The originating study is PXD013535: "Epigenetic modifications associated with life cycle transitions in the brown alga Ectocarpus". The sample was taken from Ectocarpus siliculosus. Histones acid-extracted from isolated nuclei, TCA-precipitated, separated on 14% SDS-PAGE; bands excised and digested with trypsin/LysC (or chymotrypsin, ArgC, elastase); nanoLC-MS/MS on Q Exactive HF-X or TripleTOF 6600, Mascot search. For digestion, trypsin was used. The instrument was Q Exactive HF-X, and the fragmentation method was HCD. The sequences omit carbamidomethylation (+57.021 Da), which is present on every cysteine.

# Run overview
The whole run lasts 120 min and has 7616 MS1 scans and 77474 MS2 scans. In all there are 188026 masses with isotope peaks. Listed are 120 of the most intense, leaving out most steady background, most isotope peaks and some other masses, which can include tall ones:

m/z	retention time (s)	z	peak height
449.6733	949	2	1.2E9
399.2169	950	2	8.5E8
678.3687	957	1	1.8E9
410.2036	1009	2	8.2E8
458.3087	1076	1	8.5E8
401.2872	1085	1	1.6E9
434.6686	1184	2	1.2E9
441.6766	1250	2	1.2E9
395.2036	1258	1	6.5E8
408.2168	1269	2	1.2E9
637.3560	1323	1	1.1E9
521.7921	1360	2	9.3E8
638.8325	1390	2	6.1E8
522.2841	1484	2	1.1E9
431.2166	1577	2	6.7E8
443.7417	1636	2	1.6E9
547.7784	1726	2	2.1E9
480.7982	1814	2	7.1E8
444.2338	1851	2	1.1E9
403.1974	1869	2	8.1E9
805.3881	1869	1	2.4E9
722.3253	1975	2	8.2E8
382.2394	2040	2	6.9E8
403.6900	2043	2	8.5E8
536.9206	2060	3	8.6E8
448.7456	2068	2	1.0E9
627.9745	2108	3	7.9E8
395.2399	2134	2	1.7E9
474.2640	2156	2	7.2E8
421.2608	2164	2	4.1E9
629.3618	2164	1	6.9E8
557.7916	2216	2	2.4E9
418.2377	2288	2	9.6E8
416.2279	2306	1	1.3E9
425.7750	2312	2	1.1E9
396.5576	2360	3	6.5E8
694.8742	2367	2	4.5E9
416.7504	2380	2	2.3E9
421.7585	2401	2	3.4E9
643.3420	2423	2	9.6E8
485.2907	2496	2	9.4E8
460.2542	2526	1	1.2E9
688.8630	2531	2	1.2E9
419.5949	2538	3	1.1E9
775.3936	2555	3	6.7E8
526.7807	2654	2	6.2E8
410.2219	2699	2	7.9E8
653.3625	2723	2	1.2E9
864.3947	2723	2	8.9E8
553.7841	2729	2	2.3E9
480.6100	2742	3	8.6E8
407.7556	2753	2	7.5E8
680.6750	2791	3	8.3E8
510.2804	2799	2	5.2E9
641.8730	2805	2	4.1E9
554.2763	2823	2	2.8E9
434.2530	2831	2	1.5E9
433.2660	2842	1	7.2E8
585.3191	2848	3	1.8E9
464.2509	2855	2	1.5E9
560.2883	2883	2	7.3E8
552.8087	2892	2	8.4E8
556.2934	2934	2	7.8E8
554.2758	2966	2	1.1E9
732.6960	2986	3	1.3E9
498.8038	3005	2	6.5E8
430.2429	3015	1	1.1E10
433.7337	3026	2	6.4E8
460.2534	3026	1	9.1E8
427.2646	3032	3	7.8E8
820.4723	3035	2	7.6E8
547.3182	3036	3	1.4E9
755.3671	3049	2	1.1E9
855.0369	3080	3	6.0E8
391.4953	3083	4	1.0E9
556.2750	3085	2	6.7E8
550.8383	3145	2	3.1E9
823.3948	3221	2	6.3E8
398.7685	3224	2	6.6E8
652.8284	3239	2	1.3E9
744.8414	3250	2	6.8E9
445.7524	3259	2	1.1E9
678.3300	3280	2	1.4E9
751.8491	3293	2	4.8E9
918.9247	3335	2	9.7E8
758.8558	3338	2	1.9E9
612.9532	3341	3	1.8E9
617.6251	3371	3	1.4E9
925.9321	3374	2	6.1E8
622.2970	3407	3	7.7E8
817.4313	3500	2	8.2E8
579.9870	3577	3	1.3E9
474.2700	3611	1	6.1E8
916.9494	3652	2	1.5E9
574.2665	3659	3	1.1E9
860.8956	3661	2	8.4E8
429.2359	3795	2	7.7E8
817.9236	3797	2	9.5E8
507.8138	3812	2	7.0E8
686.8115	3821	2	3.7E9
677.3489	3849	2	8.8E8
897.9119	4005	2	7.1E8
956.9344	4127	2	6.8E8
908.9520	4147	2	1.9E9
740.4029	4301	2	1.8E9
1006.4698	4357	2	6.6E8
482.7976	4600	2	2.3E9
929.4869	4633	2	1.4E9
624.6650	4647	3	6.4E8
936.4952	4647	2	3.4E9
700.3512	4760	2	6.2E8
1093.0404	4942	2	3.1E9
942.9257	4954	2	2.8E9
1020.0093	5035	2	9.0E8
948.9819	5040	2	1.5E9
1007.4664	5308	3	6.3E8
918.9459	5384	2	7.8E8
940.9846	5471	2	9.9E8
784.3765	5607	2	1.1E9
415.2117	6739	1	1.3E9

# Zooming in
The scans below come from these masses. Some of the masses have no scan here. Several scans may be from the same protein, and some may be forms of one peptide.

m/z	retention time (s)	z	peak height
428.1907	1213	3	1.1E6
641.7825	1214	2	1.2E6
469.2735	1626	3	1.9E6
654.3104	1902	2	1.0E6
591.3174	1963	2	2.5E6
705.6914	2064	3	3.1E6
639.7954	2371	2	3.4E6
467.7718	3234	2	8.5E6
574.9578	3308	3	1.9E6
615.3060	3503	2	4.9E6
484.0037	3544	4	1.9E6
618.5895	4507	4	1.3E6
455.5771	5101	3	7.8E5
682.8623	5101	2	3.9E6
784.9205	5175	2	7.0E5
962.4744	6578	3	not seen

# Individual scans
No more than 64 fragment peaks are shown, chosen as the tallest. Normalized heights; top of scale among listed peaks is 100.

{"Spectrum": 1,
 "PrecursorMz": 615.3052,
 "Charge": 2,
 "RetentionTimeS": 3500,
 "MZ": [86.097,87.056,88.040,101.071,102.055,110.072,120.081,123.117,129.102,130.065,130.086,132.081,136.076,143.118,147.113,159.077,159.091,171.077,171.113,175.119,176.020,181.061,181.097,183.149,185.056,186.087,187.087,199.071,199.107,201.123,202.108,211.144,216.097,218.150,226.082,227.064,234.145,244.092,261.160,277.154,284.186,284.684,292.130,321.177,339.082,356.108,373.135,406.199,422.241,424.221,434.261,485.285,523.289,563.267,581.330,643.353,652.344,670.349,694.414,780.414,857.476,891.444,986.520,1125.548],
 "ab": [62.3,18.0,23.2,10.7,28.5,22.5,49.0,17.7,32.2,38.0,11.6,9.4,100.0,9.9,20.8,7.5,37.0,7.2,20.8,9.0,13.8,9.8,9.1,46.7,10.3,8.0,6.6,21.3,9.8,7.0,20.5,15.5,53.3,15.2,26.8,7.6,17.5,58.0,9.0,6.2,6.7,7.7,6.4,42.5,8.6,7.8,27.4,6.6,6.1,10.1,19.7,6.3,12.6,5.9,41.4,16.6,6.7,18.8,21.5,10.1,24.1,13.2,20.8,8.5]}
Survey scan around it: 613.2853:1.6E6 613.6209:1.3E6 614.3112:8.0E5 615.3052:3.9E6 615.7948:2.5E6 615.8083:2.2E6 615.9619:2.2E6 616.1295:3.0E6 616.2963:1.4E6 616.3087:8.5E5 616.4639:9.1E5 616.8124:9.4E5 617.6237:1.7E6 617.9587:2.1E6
ID: NEEYIFLSSK, 99%
Protein: GDP-L-fucose synthase (Esi_0003_0195, D7FW27)
Peak labels: 86.097: imm(L/I) | 87.056: a1 | 102.055: imm(E) | 120.081: imm(F) | 129.102: y1-H2O | 130.086: y1-NH3 | 136.076: imm(Y) | 147.113: y1 | 201.123: internal LS | 216.097: a2 | 226.082: b2-H2O | 227.064: b2-NH3 | 234.145: y2 | 244.092: b2 | 261.160: internal IF | 277.154: internal YI | 321.177: y3 | 356.108: b3-NH3 | 373.135: b3 | 406.199: internal EYI | 424.221: internal YIF | 434.261: y4 | 581.330: y5 | 694.414: y6 | 857.476: y7 | 986.520: y8

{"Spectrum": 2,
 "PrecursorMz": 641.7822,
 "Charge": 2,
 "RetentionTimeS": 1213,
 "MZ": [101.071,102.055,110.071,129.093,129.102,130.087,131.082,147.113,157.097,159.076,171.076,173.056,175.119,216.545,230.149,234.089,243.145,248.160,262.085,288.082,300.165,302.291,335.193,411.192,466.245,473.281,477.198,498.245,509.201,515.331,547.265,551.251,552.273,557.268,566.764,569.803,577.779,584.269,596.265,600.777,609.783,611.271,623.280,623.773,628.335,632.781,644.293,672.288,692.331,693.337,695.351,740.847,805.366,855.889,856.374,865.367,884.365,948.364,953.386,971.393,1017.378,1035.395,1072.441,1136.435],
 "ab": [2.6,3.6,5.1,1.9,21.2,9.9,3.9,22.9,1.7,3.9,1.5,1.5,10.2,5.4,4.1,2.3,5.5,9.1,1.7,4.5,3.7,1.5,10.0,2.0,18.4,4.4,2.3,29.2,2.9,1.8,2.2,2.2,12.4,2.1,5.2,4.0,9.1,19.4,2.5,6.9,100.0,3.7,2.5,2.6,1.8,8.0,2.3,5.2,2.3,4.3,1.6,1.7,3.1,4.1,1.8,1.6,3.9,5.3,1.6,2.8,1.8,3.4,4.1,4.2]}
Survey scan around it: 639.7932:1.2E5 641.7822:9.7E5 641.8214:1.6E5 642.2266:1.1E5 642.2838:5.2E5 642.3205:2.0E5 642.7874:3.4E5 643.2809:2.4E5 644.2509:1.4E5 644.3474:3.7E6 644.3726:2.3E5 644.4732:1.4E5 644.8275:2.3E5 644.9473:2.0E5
ID: DGDLRDM[+15.9949]ESTK, 99%
Protein: GDP-L-fucose synthase (Esi_0003_0195, D7FW27)
Peak labels: 102.055: imm(E) | 129.102: y1-H2O | 130.087: y1-NH3 | 147.113: y1 | 173.056: b2 | 230.149: y2-H2O | 248.160: y2 | 288.082: b3 | 335.193: y3 | 466.245: y8-CH4SO 2+ | 498.245: y8 2+ | 509.201: b9-H2O 2+ | 552.273: y10-CH4SO 2+ | 557.268: b5 | 584.269: y10 2+ | 609.783: precursor-CH4SO 2+ | 611.271: y5 | 632.781: precursor-H2O 2+ | 672.288: b6 | 865.367: y7-NH3 | 948.364: b8 | 1035.395: b9

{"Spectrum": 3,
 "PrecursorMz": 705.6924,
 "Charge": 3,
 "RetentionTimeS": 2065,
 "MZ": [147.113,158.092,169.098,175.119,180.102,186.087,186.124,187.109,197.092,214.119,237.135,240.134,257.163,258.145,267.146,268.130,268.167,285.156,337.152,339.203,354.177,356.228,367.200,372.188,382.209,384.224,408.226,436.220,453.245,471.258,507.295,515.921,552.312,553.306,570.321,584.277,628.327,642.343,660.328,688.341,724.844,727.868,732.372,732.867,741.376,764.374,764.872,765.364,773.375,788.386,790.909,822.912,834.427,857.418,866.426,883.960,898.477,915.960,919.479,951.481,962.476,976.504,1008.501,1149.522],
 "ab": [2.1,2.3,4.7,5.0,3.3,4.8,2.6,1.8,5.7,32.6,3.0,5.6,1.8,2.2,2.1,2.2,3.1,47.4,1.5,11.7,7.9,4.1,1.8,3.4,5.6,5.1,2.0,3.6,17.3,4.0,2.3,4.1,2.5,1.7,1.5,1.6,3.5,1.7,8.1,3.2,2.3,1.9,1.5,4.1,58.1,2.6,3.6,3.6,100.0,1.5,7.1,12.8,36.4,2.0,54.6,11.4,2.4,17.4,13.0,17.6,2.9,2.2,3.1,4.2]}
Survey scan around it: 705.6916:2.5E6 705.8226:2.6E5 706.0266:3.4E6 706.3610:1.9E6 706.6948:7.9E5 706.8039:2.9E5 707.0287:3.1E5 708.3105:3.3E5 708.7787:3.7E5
ID: VNAVSVPEGSGRPAAGM[+15.9949]TATAR, 90%
Protein: Myosin-like protein (Esi_0038_0013, D8LLV4)
Peak labels: 158.092: y1-NH3 | 169.098: internal PA | 175.119: y1 | 186.087: internal NA | 186.124: a2 | 187.109: internal VS | 197.092: b2-NH3 | 214.119: b2 | 240.134: internal PAA | 257.163: a3 | 258.145: internal AVS | 267.146: b3-H2O | 268.130: b3-NH3 | 285.156: b3 | 356.228: a4 | 367.200: b4-NH3 | 372.188: internal NAVS | 384.224: b4 | 453.245: b5-H2O | 471.258: b5 | 552.312: b6-H2O | 570.321: b6 | 584.277: internal PEGSGR | 628.327: y14-CH4SO 2+ | 660.328: y14 2+ | 724.844: y15 2+ | 741.376: y16-CH4SO 2+ | 764.374: y16-H2O 2+ | 764.872: y16-H2O 2+ isotope | 773.375: y16 2+ | 790.909: y17-CH4SO 2+ | 822.912: y17 2+ | 834.427: y18-CH4SO 2+ | 857.418: y18-H2O 2+ | 866.426: y18 2+ | 883.960: y19-CH4SO 2+ | 898.477: y10-CH4SO | 915.960: y19 2+ | 919.479: y20-CH4SO 2+ | 951.481: y20 2+ | 962.476: y10 | 976.504: y21-CH4SO 2+ | 1008.501: y21 2+

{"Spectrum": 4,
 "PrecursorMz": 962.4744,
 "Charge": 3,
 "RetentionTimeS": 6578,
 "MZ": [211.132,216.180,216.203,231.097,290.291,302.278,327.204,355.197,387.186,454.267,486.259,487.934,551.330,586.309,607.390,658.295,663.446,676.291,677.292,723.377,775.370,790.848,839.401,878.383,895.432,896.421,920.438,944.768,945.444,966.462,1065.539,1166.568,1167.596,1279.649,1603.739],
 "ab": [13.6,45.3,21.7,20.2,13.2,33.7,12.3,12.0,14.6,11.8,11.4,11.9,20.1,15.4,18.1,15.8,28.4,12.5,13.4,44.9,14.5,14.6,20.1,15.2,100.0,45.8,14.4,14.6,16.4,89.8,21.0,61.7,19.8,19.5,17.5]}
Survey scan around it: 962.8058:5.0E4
ID: none found

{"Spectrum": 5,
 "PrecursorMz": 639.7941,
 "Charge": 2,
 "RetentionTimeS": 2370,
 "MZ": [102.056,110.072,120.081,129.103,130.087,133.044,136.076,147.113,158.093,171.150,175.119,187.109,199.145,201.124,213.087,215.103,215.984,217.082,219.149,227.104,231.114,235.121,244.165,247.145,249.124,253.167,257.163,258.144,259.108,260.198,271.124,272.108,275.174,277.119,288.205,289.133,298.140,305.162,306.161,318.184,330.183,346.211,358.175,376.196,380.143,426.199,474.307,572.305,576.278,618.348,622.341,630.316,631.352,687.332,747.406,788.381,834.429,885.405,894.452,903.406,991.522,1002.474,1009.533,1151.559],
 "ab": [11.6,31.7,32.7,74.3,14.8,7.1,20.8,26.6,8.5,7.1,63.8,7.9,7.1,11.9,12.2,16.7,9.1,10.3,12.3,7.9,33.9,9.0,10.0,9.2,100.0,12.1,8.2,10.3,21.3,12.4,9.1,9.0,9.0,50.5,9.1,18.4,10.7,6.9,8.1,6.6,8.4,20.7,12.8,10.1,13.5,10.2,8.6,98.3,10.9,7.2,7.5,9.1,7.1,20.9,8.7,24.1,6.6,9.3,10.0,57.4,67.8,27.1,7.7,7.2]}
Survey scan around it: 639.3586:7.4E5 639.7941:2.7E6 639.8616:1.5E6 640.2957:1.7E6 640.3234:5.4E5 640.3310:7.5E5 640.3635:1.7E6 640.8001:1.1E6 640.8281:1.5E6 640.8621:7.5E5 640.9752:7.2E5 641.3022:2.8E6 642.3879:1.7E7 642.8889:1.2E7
ID: EFVDTDPEAQK, 99%
Protein: GDP-L-fucose synthase (Esi_0003_0195, D7FW27)
Peak labels: 102.056: a1 | 120.081: imm(F) | 129.103: y1-H2O | 130.087: y1-NH3 | 147.113: y1 | 187.109: internal VD-CO | 213.087: internal DP | 215.103: internal VD | 217.082: internal DT | 219.149: internal FV-CO | 227.104: internal PE | 247.145: internal FV | 249.124: a2 | 257.163: y2-H2O | 258.144: y2-NH3 | 259.108: b2-H2O | 275.174: y2 | 277.119: b2 | 298.140: internal PEA | 346.211: y3 | 358.175: b3-H2O | 426.199: internal PEAQ | 572.305: y5 | 687.332: y6 | 788.381: y7 | 885.405: y8-H2O | 903.406: y8 | 1002.474: y9
Probably mixed in: KCPFTGDVSIR, charge 2, m/z 640.33; its peaks: 175.119: y1 | 288.205: y2 | 289.133: b2 | 474.307: y4 | 747.406: y7 | 991.522: y9 | 1151.559: y10

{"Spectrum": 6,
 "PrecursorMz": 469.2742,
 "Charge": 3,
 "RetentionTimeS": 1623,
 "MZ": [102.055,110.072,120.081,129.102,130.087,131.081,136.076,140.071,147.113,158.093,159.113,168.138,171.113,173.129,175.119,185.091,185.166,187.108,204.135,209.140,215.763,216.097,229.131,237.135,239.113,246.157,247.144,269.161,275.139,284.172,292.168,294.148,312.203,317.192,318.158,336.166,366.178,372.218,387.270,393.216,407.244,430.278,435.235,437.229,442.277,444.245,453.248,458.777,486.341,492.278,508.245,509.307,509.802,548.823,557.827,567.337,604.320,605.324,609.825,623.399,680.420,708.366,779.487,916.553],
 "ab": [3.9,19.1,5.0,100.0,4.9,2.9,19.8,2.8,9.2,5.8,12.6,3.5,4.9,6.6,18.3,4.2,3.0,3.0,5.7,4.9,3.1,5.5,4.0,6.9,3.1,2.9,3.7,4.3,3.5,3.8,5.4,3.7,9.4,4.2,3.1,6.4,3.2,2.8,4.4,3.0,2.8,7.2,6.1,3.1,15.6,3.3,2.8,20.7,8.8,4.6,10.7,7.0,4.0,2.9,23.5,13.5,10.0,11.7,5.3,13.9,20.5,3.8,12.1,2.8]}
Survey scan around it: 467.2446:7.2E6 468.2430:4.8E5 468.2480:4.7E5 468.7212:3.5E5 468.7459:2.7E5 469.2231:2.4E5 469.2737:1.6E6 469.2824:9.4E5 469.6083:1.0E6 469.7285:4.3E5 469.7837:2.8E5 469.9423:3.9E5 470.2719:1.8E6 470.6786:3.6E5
ID: YKPTHVIHLAAR, 98%
Protein: GDP-L-fucose synthase (Esi_0003_0195, D7FW27)
Peak labels: 110.072: imm(H) | 136.076: imm(Y) | 158.093: y1-NH3 | 175.119: y1 | 229.131: y2-NH3 | 246.157: y2 | 275.139: b2-NH3 | 284.172: y5 2+ | 292.168: b2 | 317.192: y3 | 318.158: internal PTH-H2O | 336.166: internal PTH | 430.278: y4 | 435.235: internal PTHV | 458.777: y8 2+ | 509.307: y9 2+ | 548.823: y10-H2O 2+ | 557.827: y10 2+ | 567.337: y5 | 680.420: y6 | 779.487: y7 | 916.553: y8

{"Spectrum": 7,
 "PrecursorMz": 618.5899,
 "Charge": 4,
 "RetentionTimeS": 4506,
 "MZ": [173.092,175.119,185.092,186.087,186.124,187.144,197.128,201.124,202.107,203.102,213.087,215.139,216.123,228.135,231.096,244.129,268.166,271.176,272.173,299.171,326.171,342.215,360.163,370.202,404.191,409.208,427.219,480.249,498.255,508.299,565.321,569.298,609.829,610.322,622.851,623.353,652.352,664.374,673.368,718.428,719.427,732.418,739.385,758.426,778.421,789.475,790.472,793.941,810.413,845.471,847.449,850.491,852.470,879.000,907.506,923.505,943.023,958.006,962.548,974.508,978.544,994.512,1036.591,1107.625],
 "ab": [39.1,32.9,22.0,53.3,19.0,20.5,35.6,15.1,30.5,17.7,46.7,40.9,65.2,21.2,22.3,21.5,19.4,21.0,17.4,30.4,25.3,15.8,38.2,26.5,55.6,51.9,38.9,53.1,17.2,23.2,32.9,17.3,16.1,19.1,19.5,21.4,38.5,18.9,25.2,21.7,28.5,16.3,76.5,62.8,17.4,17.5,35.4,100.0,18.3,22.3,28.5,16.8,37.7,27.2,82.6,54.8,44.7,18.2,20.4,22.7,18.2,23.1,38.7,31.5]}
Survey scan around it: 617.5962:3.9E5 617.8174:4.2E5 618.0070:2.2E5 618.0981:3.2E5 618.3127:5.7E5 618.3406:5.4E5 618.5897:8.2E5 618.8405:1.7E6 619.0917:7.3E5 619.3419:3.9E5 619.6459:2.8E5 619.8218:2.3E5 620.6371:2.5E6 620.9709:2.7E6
ID: ETLTAAAGGLAGLTHALALSSGPHVR, 99%
Protein: Myosin-like protein (Esi_0038_0013, D8LLV4)
Peak labels: 173.092: internal TA | 175.119: y1 | 186.087: internal AGG | 187.144: internal TL-CO | 197.128: internal TL-H2O | 201.124: internal LS | 203.102: a2 | 213.087: b2-H2O | 215.139: internal TL | 228.135: internal GGL | 231.096: b2 | 244.129: internal TAA | 299.171: internal AGGL | 326.171: b3-H2O | 427.219: b4-H2O | 498.255: b5-H2O | 508.299: y4 | 565.321: y5 | 569.298: b6-H2O | 622.851: y12 2+ | 623.353: y12 2+ isotope | 652.352: y6 | 673.368: y13 2+ | 739.385: y7 | 758.426: y15 2+ | 793.941: y16 2+ | 850.491: y17 2+ | 852.470: y8 | 879.000: y18 2+ | 907.506: y19 2+ | 923.505: y9 | 943.023: y20 2+ | 978.544: y21 2+ | 1036.591: y10 | 1107.625: y11

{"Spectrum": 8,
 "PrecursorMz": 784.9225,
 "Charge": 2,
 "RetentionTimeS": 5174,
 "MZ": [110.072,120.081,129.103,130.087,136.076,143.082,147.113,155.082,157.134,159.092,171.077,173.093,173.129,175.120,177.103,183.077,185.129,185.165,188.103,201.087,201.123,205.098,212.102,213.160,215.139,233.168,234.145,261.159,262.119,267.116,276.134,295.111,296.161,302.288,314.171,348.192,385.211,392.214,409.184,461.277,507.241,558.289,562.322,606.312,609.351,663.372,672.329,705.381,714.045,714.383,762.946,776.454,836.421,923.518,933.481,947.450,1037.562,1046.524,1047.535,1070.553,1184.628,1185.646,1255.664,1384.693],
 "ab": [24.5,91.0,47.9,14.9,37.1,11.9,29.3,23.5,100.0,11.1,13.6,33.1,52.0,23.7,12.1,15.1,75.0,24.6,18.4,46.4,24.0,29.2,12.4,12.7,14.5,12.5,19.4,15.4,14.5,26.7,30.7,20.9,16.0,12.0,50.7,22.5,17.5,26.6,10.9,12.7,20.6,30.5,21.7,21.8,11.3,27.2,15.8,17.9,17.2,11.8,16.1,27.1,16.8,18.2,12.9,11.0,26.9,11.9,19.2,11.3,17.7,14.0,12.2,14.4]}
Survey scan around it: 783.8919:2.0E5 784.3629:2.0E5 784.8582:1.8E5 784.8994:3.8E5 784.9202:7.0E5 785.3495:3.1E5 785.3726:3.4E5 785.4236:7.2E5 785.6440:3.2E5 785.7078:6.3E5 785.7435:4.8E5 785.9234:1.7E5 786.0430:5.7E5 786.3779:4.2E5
ID: no reliable match
Seems to contain ions of: EALM[+15.9949]TTVHAM[+15.9949]TATQMVVDGTSK, charge 3, m/z 785.37; its peaks: 147.113: y1 | 201.087: b2 | 234.145: y2 | 314.171: b3 | 392.214: y4 | 507.241: y5 | 606.312: y6 | 705.381: y7 | 836.421: y8

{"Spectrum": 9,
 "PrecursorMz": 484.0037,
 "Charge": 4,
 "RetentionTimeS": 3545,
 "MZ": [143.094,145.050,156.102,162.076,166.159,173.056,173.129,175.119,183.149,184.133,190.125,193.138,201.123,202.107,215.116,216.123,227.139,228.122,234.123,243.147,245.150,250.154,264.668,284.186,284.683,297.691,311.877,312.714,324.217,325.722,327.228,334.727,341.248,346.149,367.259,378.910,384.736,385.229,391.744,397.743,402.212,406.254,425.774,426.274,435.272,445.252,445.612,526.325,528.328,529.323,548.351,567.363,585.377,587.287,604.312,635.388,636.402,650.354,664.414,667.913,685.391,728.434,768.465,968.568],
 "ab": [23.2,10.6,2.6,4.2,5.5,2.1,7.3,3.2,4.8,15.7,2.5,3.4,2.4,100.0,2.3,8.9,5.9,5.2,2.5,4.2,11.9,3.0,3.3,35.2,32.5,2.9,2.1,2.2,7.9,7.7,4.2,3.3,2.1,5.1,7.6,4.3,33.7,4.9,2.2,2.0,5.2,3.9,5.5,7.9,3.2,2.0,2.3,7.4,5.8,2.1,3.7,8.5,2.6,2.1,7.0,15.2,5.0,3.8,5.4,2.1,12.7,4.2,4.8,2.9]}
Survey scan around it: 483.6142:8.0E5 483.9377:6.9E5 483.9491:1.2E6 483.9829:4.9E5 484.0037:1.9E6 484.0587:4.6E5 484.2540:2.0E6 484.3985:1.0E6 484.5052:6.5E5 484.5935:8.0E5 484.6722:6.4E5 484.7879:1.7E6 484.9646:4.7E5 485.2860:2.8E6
ID: GDNFSIDNGHVLPGLIHK, 60%
Protein: GDP-L-fucose synthase (Esi_0003_0195, D7FW27), if the peptide is right
Peak labels: 173.056: b2 | 284.186: y5 2+ | 567.363: y5 | 650.354: y12 2+ | 664.414: y6

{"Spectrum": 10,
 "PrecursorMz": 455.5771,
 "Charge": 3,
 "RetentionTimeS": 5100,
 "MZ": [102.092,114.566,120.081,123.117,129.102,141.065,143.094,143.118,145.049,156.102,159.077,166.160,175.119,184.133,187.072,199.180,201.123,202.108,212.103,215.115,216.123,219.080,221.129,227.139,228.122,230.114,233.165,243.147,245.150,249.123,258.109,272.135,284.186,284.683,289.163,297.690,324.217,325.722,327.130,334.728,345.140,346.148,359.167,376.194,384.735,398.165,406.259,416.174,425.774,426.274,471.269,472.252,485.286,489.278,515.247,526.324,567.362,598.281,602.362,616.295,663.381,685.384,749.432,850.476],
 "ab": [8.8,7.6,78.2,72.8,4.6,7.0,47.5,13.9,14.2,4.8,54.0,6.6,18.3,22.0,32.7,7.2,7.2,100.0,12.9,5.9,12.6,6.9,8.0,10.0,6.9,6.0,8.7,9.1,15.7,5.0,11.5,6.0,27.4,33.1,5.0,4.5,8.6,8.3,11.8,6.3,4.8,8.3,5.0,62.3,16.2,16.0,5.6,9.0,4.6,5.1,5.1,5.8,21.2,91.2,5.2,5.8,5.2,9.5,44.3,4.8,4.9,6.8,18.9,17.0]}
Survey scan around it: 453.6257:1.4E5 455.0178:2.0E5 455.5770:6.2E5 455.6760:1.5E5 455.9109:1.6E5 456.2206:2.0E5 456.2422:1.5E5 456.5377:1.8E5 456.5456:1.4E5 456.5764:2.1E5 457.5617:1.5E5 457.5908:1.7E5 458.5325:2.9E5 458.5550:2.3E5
ID: DAASAVTFLLSNR, 99%
Protein: Myosin-like protein (Esi_0038_0013, D8LLV4)
Peak labels: 120.081: imm(F) | 159.077: a2 | 175.119: y1 | 187.072: b2 | 201.123: internal VT | 221.129: internal TF-CO | 230.114: a3 | 249.123: internal TF | 258.109: b3 | 272.135: y2-NH3 | 289.163: y2 | 327.130: b4-H2O | 345.140: b4 | 359.167: y3-NH3 | 376.194: y3 | 398.165: b5-H2O | 416.174: b5 | 471.269: y4-H2O | 472.252: y4-NH3 | 489.278: y4 | 515.247: b6 | 598.281: b7-H2O | 602.362: y5 | 616.295: b7 | 749.432: y6 | 850.476: y7

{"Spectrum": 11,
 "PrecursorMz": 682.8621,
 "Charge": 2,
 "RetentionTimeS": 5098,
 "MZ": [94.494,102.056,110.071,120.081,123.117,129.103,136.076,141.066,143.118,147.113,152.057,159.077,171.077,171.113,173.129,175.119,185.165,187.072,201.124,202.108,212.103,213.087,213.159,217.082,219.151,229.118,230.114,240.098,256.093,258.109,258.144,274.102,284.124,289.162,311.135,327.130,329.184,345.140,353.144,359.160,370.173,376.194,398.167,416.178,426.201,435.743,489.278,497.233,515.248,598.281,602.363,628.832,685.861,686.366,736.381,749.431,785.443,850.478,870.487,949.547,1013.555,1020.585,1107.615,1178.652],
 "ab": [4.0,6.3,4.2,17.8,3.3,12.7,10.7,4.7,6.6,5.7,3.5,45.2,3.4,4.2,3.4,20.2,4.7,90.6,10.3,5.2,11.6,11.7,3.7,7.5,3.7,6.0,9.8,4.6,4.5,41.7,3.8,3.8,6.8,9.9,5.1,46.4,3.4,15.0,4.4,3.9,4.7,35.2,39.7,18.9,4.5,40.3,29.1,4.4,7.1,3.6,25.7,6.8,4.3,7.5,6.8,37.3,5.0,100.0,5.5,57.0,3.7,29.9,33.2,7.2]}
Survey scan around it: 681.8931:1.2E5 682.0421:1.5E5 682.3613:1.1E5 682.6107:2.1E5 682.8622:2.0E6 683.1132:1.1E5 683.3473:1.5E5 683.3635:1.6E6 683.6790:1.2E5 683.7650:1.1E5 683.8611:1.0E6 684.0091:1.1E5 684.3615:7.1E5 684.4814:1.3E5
The same neutral mass as scan 10, in a different charge state and at about the same time. Recurring here: scan 10's b6, y1, y2, y3, y4, y5, y6 and y7.
ID: DAASAVTFLLSNR, 99%
Protein: Myosin-like protein (Esi_0038_0013, D8LLV4)
Peak labels: 120.081: imm(F) | 143.118: internal AV-CO | 159.077: a2 | 171.113: internal AV | 173.129: internal VT-CO | 175.119: y1 | 187.072: b2 | 201.124: internal VT | 230.114: a3 | 240.098: b3-H2O | 258.109: b3 | 258.144: internal SAV | 289.162: y2 | 327.130: b4-H2O | 329.184: internal ASAV | 345.140: b4 | 376.194: y3 | 398.167: b5-H2O | 416.178: b5 | 489.278: y4 | 497.233: b6-H2O | 515.248: b6 | 598.281: b7-H2O | 602.363: y5 | 749.431: y6 | 850.478: y7 | 949.547: y8 | 1020.585: y9 | 1107.615: y10 | 1178.652: y11

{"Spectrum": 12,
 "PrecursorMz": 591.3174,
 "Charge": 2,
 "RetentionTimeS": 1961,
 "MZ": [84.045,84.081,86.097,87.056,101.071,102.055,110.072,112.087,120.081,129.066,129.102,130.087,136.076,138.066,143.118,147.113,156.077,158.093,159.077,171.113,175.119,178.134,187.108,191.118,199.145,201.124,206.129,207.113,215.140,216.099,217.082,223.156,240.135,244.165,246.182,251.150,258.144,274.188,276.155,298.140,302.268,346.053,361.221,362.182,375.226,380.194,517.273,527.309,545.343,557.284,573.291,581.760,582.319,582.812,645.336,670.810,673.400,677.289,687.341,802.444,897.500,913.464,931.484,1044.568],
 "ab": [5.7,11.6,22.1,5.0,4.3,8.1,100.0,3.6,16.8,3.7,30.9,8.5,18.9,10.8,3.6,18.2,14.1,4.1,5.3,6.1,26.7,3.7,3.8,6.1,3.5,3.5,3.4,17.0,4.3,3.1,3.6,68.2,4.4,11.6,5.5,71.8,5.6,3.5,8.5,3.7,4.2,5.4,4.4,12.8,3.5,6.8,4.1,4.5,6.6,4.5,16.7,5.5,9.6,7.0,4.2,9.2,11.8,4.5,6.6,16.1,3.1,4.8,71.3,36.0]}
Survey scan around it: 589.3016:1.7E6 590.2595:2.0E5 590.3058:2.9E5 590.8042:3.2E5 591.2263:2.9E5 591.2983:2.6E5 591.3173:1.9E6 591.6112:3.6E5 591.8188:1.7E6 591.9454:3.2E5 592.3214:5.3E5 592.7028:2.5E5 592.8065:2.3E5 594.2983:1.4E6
ID: HLEEQALSVR, 99%
Protein: Myosin-like protein (Esi_0038_0013, D8LLV4)
Peak labels: 84.045: imm(E-H2O) | 86.097: imm(L/I) | 101.071: imm(Q) | 102.055: imm(E) | 110.072: imm(H) | 112.087: imm(R-NH3) | 158.093: y1-NH3 | 175.119: y1 | 187.108: internal SV | 201.124: internal LS | 223.156: a2 | 251.150: b2 | 274.188: y2 | 361.221: y3 | 362.182: b3-H2O | 380.194: b3 | 545.343: y5 | 582.319: precursor-H2O 2+ | 673.400: y6 | 802.444: y7 | 931.484: y8 | 1044.568: y9

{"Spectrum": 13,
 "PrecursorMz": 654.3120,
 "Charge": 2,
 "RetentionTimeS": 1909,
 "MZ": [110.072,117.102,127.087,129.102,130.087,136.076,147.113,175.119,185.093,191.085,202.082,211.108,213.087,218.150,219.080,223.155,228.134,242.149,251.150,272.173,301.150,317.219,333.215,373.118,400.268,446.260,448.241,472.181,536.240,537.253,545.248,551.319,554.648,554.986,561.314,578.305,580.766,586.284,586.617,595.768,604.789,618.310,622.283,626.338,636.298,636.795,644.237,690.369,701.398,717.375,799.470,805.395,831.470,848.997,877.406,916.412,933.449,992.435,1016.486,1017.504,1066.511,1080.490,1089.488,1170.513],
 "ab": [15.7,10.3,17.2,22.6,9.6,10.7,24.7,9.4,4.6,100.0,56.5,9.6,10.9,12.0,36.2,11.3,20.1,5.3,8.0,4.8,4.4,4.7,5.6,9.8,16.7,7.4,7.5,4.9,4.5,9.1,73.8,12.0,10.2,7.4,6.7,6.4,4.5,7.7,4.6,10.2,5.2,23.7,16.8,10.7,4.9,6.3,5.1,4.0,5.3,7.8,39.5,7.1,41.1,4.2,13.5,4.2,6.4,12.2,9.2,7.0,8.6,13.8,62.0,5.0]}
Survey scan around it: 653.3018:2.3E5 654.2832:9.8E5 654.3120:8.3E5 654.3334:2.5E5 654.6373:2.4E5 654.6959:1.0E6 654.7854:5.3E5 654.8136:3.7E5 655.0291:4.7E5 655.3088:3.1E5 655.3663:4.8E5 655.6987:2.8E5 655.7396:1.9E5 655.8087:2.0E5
ID: VQM[+15.9949]QDEIDSVK, 90%
Protein: Myosin-like protein (Esi_0038_0013, D8LLV4)
Peak labels: 129.102: y1-H2O | 130.087: y1-NH3 | 147.113: y1 | 211.108: b2-NH3 | 228.134: b2 | 333.215: y3 | 448.241: y4 | 595.768: y10-H2O 2+ | 690.369: y6 | 805.395: y7 | 933.449: y8 | 1016.486: y9-CH4SO | 1080.490: y9
Probably mixed in: M[+15.9949]APDCVGDEVAK, charge 2, m/z 654.28; its peaks: 218.150: y2 | 219.080: b2 | 317.219: y3 | 446.260: y4 | 618.310: y6 | 717.375: y7 | 877.406: y8 | 992.435: y9 | 1089.488: y10

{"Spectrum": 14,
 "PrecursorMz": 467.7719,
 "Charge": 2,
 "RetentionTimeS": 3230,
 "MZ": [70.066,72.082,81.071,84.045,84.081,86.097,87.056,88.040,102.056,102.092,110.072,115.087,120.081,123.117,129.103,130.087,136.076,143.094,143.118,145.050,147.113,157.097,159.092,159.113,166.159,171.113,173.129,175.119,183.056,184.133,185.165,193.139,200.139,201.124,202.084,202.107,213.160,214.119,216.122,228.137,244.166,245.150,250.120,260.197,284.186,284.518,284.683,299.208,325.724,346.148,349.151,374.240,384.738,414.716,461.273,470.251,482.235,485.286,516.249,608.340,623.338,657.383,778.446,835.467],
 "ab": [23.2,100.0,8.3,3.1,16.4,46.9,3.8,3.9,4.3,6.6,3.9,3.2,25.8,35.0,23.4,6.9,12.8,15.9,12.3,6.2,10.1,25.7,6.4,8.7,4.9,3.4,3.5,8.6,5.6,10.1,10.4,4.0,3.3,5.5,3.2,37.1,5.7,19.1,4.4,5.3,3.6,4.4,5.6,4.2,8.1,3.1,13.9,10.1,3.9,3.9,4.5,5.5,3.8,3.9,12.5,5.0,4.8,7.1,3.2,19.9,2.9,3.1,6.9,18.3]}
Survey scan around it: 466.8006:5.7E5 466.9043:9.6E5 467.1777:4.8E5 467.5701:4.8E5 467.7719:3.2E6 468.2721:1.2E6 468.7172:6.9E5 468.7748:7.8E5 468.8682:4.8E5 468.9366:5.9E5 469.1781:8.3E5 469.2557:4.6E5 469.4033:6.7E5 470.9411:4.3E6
ID: VGGLFSNLK, 99%
Protein: GDP-L-fucose synthase (Esi_0003_0195, D7FW27)
Peak labels: 72.082: imm(V) | 84.081: imm(K-NH3) | 86.097: imm(L/I) | 87.056: imm(N) | 120.081: imm(F) | 129.103: a2 | 130.087: y1-NH3 | 143.118: internal GL-CO | 147.113: y1 | 157.097: b2 | 171.113: internal GL | 202.084: internal SN | 214.119: b3 | 260.197: y2 | 349.151: internal FSN | 374.240: y3 | 461.273: y4 | 608.340: y5 | 778.446: y7 | 835.467: y8

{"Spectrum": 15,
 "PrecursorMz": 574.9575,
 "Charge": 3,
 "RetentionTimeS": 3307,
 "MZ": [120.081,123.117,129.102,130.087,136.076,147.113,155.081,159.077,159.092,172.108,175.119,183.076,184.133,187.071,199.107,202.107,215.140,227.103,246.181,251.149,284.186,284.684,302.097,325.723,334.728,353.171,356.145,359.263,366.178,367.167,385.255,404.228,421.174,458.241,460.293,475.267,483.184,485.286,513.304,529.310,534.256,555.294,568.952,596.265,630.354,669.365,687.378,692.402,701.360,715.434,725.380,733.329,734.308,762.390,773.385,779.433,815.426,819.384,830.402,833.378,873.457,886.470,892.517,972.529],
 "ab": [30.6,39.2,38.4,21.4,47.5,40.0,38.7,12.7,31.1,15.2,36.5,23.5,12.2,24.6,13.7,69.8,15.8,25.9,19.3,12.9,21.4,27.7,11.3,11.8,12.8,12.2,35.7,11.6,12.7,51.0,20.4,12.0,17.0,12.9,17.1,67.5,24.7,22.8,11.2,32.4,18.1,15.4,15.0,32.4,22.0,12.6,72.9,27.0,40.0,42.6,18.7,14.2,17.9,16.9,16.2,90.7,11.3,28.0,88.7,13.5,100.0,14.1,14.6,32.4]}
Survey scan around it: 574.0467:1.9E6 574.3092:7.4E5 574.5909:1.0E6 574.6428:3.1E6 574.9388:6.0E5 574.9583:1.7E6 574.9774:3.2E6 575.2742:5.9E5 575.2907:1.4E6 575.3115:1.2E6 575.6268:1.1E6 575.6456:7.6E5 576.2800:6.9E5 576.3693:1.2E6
ID: QAGEDLHVWGTGSPLR, 99%
Protein: GDP-L-fucose synthase (Esi_0003_0195, D7FW27)
Peak labels: 159.092: imm(W) | 172.108: a2 | 175.119: y1 | 183.076: b2-NH3 | 302.097: internal GED | 366.178: internal DLH | 367.167: b7-H2O 2+ | 385.255: y3 | 483.184: b5-H2O | 529.310: y5 | 555.294: y10 2+ | 568.952: precursor-H2O 3+ | 596.265: b6-H2O | 630.354: y6 | 687.378: y7 | 733.329: b7-H2O | 734.308: b7-NH3 | 762.390: y14 2+ | 833.378: b8-NH3 | 873.457: y8 | 972.529: y9
Probably mixed in: KQFAPEEISSM[+15.9949]VLVK, charge 3, m/z 574.64; its peaks: 147.113: y1 | 246.181: y2 | 359.263: y3 | 404.228: b3 | 475.267: b4 | 692.402: y6 | 701.360: b6 | 779.433: y7 | 830.402: b7 | 892.517: y8

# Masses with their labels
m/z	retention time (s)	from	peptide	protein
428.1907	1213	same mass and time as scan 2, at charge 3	DGDLRDM[+15.9949]ESTK	GDP-L-fucose synthase (D7FW27)
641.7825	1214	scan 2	DGDLRDM[+15.9949]ESTK	GDP-L-fucose synthase (D7FW27)
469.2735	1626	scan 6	YKPTHVIHLAAR	GDP-L-fucose synthase (D7FW27)
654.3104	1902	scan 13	VQM[+15.9949]QDEIDSVK	Myosin-like protein (D8LLV4)
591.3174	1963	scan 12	HLEEQALSVR	Myosin-like protein (D8LLV4)
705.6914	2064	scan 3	VNAVSVPEGSGRPAAGM[+15.9949]TATAR	Myosin-like protein (D8LLV4)
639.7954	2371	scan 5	EFVDTDPEAQK	GDP-L-fucose synthase (D7FW27)
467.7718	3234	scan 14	VGGLFSNLK	GDP-L-fucose synthase (D7FW27)
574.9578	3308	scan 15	QAGEDLHVWGTGSPLR	GDP-L-fucose synthase (D7FW27)
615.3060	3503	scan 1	NEEYIFLSSK	GDP-L-fucose synthase (D7FW27)
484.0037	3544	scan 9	GDNFSIDNGHVLPGLIHK (uncertain)	GDP-L-fucose synthase (D7FW27), if the peptide is right
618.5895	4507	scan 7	ETLTAAAGGLAGLTHALALSSGPHVR	Myosin-like protein (D8LLV4)
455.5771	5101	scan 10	DAASAVTFLLSNR	Myosin-like protein (D8LLV4)
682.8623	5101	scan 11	DAASAVTFLLSNR	Myosin-like protein (D8LLV4)
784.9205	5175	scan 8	unknown	-
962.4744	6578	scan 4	unknown	-

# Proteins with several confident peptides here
- Scans 1, 2, 5, 6, 14 and 15: 6 peptides of GDP-L-fucose synthase (Esi_0003_0195, D7FW27). These scans cover residues 15-46, 52-72 and 191-206 of its 312 residues. Scan 9 may belong here too.
- Scans 3, 7, 10, 11, 12 and 13: 5 peptides of Myosin-like protein (Esi_0038_0013, D8LLV4). These scans cover residues 954-963, 969-979, 1209-1256 and 1263-1275 of its 1289 residues.